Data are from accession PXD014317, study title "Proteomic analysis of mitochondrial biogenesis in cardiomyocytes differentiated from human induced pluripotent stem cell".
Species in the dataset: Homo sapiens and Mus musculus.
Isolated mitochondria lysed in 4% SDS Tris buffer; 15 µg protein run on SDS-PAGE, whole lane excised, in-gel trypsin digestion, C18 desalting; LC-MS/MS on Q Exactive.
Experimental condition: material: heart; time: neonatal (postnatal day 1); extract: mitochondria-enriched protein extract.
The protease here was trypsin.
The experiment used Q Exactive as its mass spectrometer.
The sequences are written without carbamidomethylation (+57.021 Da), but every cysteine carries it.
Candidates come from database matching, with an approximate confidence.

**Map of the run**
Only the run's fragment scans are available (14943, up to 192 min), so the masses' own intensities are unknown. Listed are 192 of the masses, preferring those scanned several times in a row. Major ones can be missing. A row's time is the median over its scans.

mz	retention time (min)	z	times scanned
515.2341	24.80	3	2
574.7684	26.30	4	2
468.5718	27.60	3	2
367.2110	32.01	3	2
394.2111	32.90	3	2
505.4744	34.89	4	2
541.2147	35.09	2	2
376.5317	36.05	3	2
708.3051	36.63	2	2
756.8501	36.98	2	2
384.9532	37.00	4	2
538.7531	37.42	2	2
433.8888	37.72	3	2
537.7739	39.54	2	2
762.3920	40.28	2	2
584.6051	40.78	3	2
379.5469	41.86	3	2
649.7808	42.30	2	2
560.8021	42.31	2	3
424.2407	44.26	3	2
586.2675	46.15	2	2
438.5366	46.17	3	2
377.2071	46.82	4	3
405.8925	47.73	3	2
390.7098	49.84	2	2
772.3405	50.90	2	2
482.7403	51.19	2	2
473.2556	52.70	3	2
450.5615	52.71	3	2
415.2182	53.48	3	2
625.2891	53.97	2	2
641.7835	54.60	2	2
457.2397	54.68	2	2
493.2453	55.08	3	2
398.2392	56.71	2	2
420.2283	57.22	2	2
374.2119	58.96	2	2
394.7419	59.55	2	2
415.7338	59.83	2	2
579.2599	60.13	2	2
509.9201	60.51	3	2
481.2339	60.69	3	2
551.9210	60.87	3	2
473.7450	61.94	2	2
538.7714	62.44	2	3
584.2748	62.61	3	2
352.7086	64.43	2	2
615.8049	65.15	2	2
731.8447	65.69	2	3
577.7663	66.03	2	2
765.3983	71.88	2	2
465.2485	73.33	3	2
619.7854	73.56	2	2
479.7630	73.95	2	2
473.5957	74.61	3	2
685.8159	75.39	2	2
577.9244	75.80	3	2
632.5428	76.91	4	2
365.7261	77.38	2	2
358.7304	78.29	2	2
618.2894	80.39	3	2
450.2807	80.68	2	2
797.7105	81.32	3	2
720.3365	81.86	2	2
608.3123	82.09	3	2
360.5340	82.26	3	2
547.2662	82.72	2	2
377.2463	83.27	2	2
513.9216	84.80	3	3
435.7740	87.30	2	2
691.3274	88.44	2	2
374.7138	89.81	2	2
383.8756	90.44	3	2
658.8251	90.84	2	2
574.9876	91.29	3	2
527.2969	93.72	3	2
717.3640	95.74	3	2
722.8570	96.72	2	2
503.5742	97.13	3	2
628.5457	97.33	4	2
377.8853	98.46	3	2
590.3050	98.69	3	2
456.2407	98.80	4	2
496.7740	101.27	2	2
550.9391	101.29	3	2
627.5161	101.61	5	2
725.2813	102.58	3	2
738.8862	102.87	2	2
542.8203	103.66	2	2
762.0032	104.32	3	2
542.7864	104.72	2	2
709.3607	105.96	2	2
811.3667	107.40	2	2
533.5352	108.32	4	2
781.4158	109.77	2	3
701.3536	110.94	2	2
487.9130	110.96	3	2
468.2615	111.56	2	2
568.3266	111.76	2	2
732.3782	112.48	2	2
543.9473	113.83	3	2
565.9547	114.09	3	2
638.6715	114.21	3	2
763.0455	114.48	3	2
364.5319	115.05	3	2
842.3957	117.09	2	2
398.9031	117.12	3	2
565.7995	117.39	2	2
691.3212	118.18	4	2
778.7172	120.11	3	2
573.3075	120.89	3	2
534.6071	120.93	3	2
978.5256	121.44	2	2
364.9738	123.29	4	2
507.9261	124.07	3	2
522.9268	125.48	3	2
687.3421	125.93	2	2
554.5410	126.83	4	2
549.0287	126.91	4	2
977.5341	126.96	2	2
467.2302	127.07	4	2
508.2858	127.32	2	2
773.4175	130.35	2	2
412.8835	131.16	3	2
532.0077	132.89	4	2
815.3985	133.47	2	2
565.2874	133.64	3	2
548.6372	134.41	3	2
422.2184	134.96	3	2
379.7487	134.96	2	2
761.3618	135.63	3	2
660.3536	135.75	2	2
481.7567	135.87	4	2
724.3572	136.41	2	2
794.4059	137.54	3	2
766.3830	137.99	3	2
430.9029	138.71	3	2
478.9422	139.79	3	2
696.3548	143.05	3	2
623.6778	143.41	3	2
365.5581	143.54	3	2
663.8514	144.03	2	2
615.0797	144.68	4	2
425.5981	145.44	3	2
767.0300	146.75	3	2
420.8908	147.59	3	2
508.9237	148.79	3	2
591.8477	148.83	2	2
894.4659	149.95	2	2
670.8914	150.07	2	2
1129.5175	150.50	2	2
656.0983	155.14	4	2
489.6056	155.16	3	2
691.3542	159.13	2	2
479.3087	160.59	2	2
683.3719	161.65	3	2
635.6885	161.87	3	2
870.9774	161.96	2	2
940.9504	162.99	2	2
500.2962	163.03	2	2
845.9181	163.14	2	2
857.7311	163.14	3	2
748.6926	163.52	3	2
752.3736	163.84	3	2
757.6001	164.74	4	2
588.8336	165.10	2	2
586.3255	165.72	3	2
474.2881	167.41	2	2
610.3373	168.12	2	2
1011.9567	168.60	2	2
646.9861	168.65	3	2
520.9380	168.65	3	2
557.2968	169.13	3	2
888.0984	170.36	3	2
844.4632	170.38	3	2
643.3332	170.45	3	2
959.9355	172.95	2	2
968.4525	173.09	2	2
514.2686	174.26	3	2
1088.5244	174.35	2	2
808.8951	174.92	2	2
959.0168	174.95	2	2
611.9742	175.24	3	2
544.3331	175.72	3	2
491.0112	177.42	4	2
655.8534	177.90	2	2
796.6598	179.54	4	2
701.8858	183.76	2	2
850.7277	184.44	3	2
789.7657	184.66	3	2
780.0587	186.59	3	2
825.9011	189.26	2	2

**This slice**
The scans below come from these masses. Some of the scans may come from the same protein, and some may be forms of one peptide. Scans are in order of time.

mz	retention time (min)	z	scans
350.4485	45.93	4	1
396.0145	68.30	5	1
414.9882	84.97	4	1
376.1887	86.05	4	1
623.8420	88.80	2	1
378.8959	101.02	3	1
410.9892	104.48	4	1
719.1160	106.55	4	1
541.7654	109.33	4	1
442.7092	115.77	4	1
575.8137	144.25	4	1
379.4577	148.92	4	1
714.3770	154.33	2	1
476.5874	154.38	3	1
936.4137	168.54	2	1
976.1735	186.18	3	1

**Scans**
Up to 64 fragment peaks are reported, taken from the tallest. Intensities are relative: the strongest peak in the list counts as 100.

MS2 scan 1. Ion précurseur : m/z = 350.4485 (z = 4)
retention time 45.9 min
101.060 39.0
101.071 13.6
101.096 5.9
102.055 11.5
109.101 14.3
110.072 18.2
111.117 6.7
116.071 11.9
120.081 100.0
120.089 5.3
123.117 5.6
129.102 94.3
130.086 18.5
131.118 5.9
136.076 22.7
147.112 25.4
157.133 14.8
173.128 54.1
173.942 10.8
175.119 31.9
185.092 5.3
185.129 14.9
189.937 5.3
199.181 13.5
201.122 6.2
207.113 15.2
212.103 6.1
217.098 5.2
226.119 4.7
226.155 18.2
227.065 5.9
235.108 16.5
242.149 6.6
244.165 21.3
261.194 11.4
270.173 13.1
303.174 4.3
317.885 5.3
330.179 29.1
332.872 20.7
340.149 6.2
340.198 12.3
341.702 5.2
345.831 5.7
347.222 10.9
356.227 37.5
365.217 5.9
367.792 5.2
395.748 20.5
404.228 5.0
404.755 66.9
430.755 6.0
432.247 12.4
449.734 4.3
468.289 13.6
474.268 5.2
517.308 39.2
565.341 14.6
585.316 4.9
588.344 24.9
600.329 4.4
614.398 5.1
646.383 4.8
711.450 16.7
Leading candidate: FSLQDPPNKKPK
Reliability: secure
Ions assigned: 120.081 imm F, 129.102 y1-H2O, 404.755 y7^2, 356.227 y6^2, 330.179 b3-H2O, 147.112 y1, 244.165 y2, 130.086 y1-NH3, 226.155 y2-H2O, 711.450 y6, 235.108 b2, 207.113 a2, 565.341 internal PPNKK, 101.071 imm Q, 468.289 internal PNKK, 270.173 y7^3, 340.198 internal PNK, 217.098 b2-H2O, 614.398 y5

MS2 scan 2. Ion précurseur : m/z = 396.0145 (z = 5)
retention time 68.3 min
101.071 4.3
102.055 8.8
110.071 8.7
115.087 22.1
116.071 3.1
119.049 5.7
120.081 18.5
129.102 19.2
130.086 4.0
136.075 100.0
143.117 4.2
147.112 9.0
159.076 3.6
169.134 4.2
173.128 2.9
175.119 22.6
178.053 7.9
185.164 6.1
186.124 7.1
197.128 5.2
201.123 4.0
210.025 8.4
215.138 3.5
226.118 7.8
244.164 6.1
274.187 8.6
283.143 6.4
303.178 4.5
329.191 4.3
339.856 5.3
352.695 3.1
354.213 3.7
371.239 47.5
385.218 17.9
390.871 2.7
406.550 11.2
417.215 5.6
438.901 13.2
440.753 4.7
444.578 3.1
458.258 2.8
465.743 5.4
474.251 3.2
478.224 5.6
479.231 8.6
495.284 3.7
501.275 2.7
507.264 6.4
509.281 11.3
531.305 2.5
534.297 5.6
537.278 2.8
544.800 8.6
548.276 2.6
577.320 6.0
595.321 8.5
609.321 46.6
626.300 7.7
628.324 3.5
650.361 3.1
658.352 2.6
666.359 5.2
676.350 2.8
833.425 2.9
Leading candidate: RLDERPIHAEPQYPVR
Reliability: secure
Ions assigned: 136.075 imm Y, 371.239 y3, 609.321 b10^2, 175.119 y1, 385.218 b3, 438.901 b11^3, 509.281 b8^2, 406.550 b10^3, 102.055 imm E, 110.071 imm H, 544.800 b9^2, 274.187 y2, 226.118 internal PQ, 186.124 y3^2, 534.297 y4, 339.856 b8^3, 197.128 internal PV, 440.753 b7^2, 101.071 imm Q, 169.134 internal PV-CO, 354.213 y3-NH3

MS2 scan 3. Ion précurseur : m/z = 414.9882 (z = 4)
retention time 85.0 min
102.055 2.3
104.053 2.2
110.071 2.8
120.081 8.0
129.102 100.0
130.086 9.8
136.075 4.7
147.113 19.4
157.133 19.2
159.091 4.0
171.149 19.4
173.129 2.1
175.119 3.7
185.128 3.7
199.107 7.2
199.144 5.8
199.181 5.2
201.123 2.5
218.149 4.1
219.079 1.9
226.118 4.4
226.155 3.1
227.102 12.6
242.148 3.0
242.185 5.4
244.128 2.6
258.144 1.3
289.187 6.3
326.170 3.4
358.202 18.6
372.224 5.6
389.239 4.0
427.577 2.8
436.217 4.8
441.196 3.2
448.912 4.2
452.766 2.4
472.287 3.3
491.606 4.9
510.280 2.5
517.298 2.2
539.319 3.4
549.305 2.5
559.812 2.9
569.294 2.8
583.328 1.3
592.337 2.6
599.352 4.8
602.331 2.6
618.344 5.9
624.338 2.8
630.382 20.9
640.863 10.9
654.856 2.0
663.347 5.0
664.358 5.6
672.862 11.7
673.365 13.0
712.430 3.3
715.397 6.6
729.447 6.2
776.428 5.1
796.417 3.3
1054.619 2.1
Leading candidate: ALKPEVDKLNIM(ox)AAK
Reliability: secure
Ions assigned: 129.102 y1-H2O, 147.113 y1, 157.133 a2, 673.365 y12^2 isotope, 672.862 y12^2, 640.863 y12-CH4SO^2, 130.086 y1-NH3, 289.187 y3, 372.224 y4-CH4SO, 776.428 y7, 663.347 y6, 491.606 y13^3, 599.352 y6-CH4SO, 436.217 y4, 448.912 y12^3, 218.149 y2, 185.128 b2, 539.319 b5, 326.170 internal PEV, 712.430 y7-CH4SO, 441.196 internal PEVD, 559.812 y10^2, 624.338 y11^2, 569.294 internal PEVDK, 592.337 y11-CH4SO^2, 510.280 y9^2, 549.305 y5, 201.123 y2-NH3, 452.766 y8^2, 102.055 imm E, 104.053 imm M, 1054.619 y10-CH4SO

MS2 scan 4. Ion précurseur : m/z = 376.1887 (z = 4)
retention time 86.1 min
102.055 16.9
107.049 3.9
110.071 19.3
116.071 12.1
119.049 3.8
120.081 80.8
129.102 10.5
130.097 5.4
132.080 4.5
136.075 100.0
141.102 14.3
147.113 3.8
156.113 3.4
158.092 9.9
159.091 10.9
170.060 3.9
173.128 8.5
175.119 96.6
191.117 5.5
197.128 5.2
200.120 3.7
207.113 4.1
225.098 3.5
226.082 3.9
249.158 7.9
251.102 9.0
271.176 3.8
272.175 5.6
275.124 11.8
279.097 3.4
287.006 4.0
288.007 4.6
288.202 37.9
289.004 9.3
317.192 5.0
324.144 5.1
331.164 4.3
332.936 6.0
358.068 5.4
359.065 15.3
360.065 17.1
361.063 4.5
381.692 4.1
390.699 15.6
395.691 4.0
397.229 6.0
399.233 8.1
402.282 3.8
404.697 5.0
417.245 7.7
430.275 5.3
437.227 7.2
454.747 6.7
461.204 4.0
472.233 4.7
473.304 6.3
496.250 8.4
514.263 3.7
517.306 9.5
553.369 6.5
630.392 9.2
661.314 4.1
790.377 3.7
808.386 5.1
Leading candidate: IWHHSFYNELR
Reliability: secure
Ions assigned: 136.075 imm Y, 175.119 y1, 120.081 imm F, 288.202 y2, 110.071 imm H, 102.055 imm E, 275.124 internal HH, 159.091 imm W, 158.092 y1-NH3, 399.233 y3-H2O, 417.245 y3, 437.227 b3, 272.175 a2, 324.144 internal WH, 808.386 b6, 404.697 b6^2, 331.164 b5^2, 661.314 b5, 461.204 internal WHH, 395.691 b6-H2O^2, 271.176 y2-NH3, 200.120 y3-H2O^2, 514.263 y4-NH3, 790.377 b6-H2O, 225.098 internal HS

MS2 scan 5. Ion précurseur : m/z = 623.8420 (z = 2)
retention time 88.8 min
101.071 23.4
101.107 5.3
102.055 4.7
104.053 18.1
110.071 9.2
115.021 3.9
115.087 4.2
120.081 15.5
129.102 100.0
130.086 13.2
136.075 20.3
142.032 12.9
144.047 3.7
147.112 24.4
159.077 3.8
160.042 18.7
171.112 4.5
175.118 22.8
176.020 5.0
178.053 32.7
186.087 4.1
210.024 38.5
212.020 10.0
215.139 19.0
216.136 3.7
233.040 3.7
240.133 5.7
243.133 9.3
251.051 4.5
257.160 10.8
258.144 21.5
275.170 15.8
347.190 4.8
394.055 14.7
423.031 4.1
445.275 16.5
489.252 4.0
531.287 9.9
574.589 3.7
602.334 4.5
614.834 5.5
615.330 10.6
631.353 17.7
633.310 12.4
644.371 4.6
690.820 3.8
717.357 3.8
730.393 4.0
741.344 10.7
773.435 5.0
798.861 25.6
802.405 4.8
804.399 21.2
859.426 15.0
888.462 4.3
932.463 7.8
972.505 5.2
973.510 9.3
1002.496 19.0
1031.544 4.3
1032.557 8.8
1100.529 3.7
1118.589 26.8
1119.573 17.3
Leading candidate: KSADTLWGIQK
Reliability: secure
Ions assigned: 129.102 y1-H2O, 147.112 y1, 101.071 imm Q, 258.144 y2-NH3, 631.353 y5, 445.275 y4, 275.170 y2, 859.426 b8, 130.086 y1-NH3, 257.160 y2-H2O, 615.330 parent-NH3^2, 614.834 parent-H2O^2, 101.107 a1, 972.505 b9, 802.405 b7, 1031.544 y9, 216.136 b2

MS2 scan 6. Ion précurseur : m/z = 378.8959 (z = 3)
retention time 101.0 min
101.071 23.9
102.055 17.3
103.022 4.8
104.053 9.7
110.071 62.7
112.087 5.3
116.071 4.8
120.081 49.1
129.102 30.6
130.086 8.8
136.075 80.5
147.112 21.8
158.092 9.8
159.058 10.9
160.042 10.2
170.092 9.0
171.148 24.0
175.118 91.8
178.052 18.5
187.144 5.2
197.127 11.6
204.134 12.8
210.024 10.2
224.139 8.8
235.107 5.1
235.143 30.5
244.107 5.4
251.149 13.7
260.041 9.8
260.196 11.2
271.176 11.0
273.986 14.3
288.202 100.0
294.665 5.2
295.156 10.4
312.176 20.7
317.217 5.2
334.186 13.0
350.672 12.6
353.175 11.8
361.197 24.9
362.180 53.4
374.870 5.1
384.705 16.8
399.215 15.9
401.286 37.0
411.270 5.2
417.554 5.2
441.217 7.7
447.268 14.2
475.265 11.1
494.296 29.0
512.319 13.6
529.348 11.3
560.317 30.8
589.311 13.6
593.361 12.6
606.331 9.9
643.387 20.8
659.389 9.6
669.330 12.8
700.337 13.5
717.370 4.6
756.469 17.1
Leading candidate: QLHLNQLIR
Reliability: secure
Ions assigned: 288.202 y2, 175.118 y1, 110.071 imm H, 362.180 b3-NH3, 401.286 y3, 361.197 b3-H2O, 101.071 a1, 643.387 y5, 756.469 y6, 447.268 y7^2, 251.149 internal LH, 512.319 y4-NH3, 589.311 b5-NH3, 529.348 y4, 475.265 b4-NH3, 271.176 y2-NH3, 295.156 b5-NH3^2, 606.331 b5, 158.092 y1-NH3, 224.139 b2-H2O, 112.087 imm R-NH3, 294.665 b5-H2O^2, 717.370 b6-NH3

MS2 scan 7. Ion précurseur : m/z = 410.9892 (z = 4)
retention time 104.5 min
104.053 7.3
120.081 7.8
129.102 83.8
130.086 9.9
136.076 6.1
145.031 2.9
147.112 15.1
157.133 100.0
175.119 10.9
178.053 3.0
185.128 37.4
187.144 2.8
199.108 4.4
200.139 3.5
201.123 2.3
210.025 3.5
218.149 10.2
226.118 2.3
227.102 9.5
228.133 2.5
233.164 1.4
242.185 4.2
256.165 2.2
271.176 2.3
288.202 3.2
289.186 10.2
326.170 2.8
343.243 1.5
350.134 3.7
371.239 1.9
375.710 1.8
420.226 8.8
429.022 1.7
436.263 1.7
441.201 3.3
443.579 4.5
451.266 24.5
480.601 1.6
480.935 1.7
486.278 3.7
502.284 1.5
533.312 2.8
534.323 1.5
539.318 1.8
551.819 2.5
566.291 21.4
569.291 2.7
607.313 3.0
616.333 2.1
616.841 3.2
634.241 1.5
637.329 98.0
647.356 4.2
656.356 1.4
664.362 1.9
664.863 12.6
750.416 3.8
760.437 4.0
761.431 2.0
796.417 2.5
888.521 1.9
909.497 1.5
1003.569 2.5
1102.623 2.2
Compared with scan 3, this peptide measures about 16.00 Da lighter. The peaks in common include scan 3's b2, b5, y1, y2 and y3. Shifted by that mass, divided by the ion's charge: that scan's y4 to 420.226, y5 to 533.312, y6 to 647.356, y7 to 760.437, y9^2 to 502.284.
Leading candidate: ALKPEVDKLNIMAAK
Reliability: secure
Ions assigned: 157.133 a2, 129.102 y1-H2O, 185.128 b2, 147.112 y1, 664.863 y12^2, 289.186 y3, 218.149 y2, 130.086 y1-NH3, 227.102 internal PE, 420.226 y4, 104.053 imm M, 443.579 y12^3, 199.108 internal PE-CO, 242.185 internal LK, 647.356 y6, 760.437 y7, 486.278 y13^3, 200.139 y2-H2O, 533.312 y5, 326.170 internal PEV, 569.291 internal PEVDK, 228.133 internal LN, 551.819 y10^2, 201.123 y2-NH3, 271.176 y3-H2O, 1102.623 y10, 616.333 y11^2, 539.318 b5, 502.284 y9^2, 656.356 y12-NH3^2

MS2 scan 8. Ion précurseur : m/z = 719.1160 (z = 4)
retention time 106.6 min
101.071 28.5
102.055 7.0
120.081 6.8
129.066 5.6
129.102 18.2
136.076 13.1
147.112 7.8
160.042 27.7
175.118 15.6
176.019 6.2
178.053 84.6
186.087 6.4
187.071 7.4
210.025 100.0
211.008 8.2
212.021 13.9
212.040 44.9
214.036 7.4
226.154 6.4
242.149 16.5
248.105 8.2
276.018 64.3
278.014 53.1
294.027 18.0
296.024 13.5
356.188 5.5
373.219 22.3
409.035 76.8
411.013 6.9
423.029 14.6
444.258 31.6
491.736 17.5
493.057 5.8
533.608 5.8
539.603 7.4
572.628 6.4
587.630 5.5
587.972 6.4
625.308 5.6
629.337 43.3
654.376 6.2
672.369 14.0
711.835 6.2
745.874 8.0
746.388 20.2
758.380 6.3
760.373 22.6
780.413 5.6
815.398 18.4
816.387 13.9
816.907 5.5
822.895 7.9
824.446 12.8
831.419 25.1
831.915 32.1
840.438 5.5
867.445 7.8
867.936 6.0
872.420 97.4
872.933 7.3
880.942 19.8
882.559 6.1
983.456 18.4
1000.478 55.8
Leading candidate: AGIPKEEVKEVYM(ox)GNVIQGGEGQAPTR
Reliability: secure
Ions assigned: 872.420 y9, 1000.478 y10, 629.337 y6, 831.915 b15^2 isotope, 444.258 y4, 101.071 a2, 831.419 b15^2, 373.219 y3, 880.942 b16^2, 815.398 y8, 983.456 y10-NH3, 491.736 y10-H2O^2, 242.149 b3, 175.118 y1, 672.369 b12^2, 136.076 imm Y, 824.446 b8, 745.874 b13^2, 822.895 b15-NH3^2, 102.055 imm E, 758.380 y7, 129.066 b2, 356.188 y3-NH3, 587.630 b16^3

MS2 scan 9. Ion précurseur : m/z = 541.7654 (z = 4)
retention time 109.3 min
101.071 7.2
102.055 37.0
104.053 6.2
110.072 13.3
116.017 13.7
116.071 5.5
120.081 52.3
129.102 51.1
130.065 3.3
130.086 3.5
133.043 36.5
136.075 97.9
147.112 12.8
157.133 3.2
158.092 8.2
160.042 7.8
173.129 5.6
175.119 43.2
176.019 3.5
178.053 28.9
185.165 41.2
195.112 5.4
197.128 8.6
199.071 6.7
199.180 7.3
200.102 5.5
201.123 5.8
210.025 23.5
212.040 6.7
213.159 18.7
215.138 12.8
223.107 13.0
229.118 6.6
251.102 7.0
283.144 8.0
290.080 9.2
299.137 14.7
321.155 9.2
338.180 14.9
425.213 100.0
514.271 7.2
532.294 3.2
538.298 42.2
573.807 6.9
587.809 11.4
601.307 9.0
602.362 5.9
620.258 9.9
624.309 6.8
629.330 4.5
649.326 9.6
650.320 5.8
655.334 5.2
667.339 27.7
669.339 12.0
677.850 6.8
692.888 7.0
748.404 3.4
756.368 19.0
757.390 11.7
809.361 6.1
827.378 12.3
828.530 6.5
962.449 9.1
Leading candidate: LVKEDKDAQFYCELSYR
Reliability: secure
Ions assigned: 425.213 y3, 136.075 imm Y, 120.081 imm F, 175.119 y1, 538.298 y4, 185.165 a2, 102.055 imm E, 133.043 imm C(cam), 667.339 y5, 213.159 b2, 338.180 y2, 223.107 internal SY-CO, 827.378 y6, 669.339 b11^2, 587.809 b10^2, 649.326 y5-H2O, 290.080 internal CE, 321.155 y2-NH3, 158.092 y1-NH3, 101.071 imm Q, 514.271 b9^2, 251.102 internal SY, 809.361 y6-H2O, 201.123 internal LS, 173.129 internal LS-CO, 200.102 internal AQ

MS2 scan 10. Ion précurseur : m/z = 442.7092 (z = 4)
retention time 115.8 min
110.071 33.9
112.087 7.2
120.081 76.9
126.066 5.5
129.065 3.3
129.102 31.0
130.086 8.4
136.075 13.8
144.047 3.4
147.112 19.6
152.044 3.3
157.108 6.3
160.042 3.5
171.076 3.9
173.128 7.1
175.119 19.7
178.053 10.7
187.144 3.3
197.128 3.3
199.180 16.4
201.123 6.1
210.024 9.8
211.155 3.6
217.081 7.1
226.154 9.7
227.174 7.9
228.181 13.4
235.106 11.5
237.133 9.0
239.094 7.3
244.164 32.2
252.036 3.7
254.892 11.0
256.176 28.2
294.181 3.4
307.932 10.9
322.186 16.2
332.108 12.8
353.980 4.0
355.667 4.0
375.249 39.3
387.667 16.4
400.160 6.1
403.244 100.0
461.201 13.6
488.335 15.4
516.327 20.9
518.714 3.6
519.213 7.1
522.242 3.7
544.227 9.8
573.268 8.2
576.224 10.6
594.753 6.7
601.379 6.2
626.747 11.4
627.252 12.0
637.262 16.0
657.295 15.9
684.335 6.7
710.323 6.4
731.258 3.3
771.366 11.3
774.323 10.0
Leading candidate: RVFITDDFHDMM(ox)PK
Reliability: uncertain
Runners-up: RVFITDDFHDM(ox)MPK, uncertain
Ions assigned (top candidate): 403.244 b3, 120.081 b2-NH3^2, 375.249 a3, 110.071 imm H, 244.164 y2, 129.102 y1-H2O, 256.176 b2, 516.327 b4, 147.112 y1, 387.667 y6^2, 637.262 y5, 488.335 a4, 461.201 y7^2, 228.181 a2, 332.108 internal TDD, 627.252 y10^2 isotope, 626.747 y10^2, 576.224 y9^2, 774.323 y6, 544.227 y9-CH4SO^2, 226.154 y2-H2O, 130.086 y1-NH3, 573.268 y5-CH4SO, 112.087 imm R-NH3, 217.081 internal TD, 594.753 y10-CH4SO^2, 710.323 y6-CH4SO, 400.160 internal DFH, 355.667 y6-CH4SO^2, 522.242 y4, 518.714 y8^2

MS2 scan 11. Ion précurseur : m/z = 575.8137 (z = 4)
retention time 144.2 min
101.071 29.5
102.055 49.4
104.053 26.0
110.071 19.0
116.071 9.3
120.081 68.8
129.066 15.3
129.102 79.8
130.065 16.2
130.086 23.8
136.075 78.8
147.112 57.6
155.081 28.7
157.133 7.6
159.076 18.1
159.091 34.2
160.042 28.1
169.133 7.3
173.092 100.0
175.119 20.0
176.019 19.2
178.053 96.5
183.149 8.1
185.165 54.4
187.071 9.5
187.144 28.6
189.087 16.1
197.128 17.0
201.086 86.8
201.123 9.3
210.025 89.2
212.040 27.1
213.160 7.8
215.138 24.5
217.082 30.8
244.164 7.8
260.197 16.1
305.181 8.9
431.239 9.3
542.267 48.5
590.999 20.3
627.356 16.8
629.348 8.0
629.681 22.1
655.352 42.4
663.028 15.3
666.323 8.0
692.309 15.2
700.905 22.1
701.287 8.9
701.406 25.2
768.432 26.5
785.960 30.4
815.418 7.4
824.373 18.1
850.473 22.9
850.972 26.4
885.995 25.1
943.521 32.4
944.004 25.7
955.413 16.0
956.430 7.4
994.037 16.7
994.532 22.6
Leading candidate: AEITDAEGLGLKLEDRETVIK
Reliability: probable
Ions assigned: 173.092 a2, 201.086 b2, 129.102 y1-H2O, 147.112 y1, 102.055 imm E, 943.521 y17^2, 785.960 y14^2, 850.972 y15^2 isotope, 701.406 y12^2 isotope, 885.995 y16^2, 130.086 y1-NH3, 850.473 y15^2, 994.532 y18^2 isotope, 700.905 y12^2, 590.999 y16^3, 994.037 y18^2, 260.197 y2, 663.028 y18^3, 629.348 y17^3

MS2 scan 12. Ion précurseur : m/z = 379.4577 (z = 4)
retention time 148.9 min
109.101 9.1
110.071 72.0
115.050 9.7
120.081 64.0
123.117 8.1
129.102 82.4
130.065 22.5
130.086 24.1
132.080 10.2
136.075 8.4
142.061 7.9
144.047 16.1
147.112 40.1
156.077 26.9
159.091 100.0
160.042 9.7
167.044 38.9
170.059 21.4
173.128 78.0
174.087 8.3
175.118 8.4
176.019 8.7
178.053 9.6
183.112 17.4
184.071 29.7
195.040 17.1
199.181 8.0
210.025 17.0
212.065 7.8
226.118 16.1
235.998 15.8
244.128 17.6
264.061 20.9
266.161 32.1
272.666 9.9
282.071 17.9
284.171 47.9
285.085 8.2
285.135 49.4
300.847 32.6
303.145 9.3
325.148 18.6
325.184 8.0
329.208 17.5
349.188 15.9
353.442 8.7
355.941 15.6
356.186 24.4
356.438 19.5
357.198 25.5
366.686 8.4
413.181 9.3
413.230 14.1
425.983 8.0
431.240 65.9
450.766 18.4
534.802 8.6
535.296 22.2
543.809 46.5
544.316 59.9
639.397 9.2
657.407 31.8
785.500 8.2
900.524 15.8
Leading candidate: NNSLWDKLIFHK
Reliability: secure
Ions assigned: 159.091 imm W, 129.102 y1-H2O, 110.071 imm H, 431.240 y3, 120.081 imm F, 544.316 y4, 285.135 internal FH, 284.171 y2, 543.809 y8^2, 147.112 y1, 300.847 y7^3, 266.161 y2-H2O, 657.407 y5, 130.086 y1-NH3, 535.296 y8-NH3^2, 450.766 y7^2, 244.128 internal DK, 329.208 y5^2, 900.524 y7, 413.230 y3-H2O, 272.666 y4^2, 534.802 y8-H2O^2, 785.500 y6, 212.065 b2-NH3

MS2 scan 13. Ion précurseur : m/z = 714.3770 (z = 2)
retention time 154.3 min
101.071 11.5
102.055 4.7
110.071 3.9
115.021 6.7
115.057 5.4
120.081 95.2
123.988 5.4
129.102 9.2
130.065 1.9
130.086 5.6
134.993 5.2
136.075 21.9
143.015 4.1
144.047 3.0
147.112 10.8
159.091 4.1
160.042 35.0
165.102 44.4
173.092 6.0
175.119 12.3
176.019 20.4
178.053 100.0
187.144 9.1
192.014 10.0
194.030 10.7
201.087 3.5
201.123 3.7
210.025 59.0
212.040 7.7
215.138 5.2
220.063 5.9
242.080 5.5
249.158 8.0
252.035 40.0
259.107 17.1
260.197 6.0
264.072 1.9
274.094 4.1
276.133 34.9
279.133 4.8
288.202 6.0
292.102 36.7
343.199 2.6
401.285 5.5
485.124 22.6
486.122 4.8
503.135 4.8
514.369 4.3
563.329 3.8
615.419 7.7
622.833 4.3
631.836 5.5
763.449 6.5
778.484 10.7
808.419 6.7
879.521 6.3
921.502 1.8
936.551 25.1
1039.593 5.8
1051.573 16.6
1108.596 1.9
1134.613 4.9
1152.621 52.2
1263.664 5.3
Leading candidate: FQTDGTYTLIIR
Reliability: secure
Ions assigned: 120.081 imm F, 1152.621 y10, 276.133 b2, 936.551 y8, 136.075 imm Y, 259.107 b2-NH3, 1051.573 y9, 175.119 y1, 101.071 imm Q, 778.484 y6, 615.419 y5, 879.521 y7, 288.202 y2, 631.836 y11-H2O^2, 401.285 y3, 1263.664 y11-NH3, 1134.613 y10-H2O, 514.369 y4

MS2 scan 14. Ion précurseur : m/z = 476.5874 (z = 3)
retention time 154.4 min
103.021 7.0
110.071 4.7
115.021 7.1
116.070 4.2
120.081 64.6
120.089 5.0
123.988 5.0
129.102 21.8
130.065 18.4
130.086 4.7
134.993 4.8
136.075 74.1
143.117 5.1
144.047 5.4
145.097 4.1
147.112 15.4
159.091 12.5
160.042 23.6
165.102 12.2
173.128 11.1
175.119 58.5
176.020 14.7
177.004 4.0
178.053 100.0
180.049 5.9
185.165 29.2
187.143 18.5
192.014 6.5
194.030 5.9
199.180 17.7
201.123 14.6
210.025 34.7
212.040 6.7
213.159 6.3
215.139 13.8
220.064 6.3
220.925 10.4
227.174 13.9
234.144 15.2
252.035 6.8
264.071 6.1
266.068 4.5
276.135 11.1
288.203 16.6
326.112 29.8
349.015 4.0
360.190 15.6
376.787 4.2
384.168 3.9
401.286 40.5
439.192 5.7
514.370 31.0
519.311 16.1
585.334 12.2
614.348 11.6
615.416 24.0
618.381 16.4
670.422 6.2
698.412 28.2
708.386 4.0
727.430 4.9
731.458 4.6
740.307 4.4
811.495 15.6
Same neutral mass as scan 13, in a different charge state and at about the same time. The peaks in common include that scan's b2, y1, y2, y3, y4 and y5.
Leading candidate: FQTDGTYTLIIR
Reliability: secure
Ions assigned: 136.075 imm Y, 120.081 imm F, 175.119 y1, 401.286 y3, 514.370 y4, 615.416 y5, 288.203 y2, 276.135 b2

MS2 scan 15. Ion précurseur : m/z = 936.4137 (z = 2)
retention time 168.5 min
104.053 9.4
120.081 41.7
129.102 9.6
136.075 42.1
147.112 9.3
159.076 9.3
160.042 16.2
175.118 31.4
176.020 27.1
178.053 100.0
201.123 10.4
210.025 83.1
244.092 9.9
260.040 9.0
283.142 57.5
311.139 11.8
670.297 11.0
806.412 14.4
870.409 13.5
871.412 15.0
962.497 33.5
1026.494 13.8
Leading candidate: FYEDQYGVSLFNSM(ox)R
Reliability: probable
Ions assigned: 283.142 a2, 136.075 imm Y, 120.081 imm F, 962.497 y9-CH4SO, 175.118 y1, 871.412 y7 isotope, 806.412 y7-CH4SO, 1026.494 y9, 870.409 y7, 311.139 b2, 670.297 y5, 201.123 internal SL, 244.092 internal DQ, 104.053 imm M

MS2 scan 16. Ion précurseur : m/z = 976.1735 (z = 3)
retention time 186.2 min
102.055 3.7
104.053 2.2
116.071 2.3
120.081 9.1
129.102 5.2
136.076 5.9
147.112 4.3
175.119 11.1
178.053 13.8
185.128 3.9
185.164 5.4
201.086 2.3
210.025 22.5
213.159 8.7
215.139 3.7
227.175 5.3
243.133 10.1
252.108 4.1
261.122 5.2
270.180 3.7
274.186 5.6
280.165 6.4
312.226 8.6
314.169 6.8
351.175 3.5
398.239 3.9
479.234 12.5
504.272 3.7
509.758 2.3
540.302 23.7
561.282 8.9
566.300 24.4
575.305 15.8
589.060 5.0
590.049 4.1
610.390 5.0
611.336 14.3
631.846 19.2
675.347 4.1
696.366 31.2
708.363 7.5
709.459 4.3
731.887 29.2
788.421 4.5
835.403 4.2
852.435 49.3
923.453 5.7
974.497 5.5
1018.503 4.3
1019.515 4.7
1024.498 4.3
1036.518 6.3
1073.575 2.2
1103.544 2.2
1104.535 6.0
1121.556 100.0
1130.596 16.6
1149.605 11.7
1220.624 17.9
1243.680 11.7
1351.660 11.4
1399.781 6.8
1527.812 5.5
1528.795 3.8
Leading candidate: NHVQPYIPSILEALMVPTSQGFTEVR
Reliability: secure
Ions assigned: 1121.556 y10, 852.435 b7, 696.366 b12^2, 731.887 b13^2, 566.300 b10-H2O^2, 540.302 internal PSILE, 631.846 b11^2, 1220.624 y11, 575.305 b10^2, 611.336 internal PSILEA, 479.234 b4, 1149.605 b10, 1351.660 y12, 175.119 y1, 243.133 internal LE, 120.081 imm F, 561.282 y10^2, 708.363 y6, 314.169 internal LEA, 1036.518 b9, 1104.535 y10-NH3, 136.076 imm Y, 923.453 y8, 274.186 y2, 227.175 internal IL, 261.122 internal PY, 1019.515 b9-H2O isotope, 788.421 b14^2, 1018.503 b9-H2O, 1024.498 y9, 835.403 b7-NH3, 252.108 b2, 185.128 internal AL, 504.272 y4, 215.139 internal LE-CO, 102.055 imm E, 351.175 b3, 509.758 b9-H2O^2, 201.086 internal EA, 1103.544 y10-H2O, 104.053 imm M

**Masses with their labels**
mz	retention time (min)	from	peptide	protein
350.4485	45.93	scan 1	FSLQDPPNKKPK	Ugdh
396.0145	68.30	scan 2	RLDERPIHAEPQYPVR	Cdh2
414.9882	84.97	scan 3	ALKPEVDKLNIM(ox)AAK	Ctnna1
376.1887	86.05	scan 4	IWHHSFYNELR	Acta2 (or a close relative)
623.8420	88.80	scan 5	KSADTLWGIQK	LDHA
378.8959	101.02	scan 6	QLHLNQLIR	Mcm2
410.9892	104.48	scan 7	ALKPEVDKLNIMAAK	Ctnna1
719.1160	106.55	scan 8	AGIPKEEVKEVYM(ox)GNVIQGGEGQAPTR	Acat1
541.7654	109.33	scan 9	LVKEDKDAQFYCELSYR	Mcam
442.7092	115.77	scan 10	RVFITDDFHDMM(ox)PK (site uncertain)	Hsp90b1
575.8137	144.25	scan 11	AEITDAEGLGLKLEDRETVIK	Dctn1
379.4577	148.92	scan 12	NNSLWDKLIFHK	Acsl1
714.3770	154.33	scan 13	FQTDGTYTLIIR	Psmd3
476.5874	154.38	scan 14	FQTDGTYTLIIR	Psmd3
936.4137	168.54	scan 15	FYEDQYGVSLFNSM(ox)R	Niban2
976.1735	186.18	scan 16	NHVQPYIPSILEALMVPTSQGFTEVR	Niban2

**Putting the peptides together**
- Scans 15 and 16: 2 peptides of Protein Niban 2 (Niban2, Q8R1F1). These scans cover residues 31-45 and 337-362 of its 749 residues.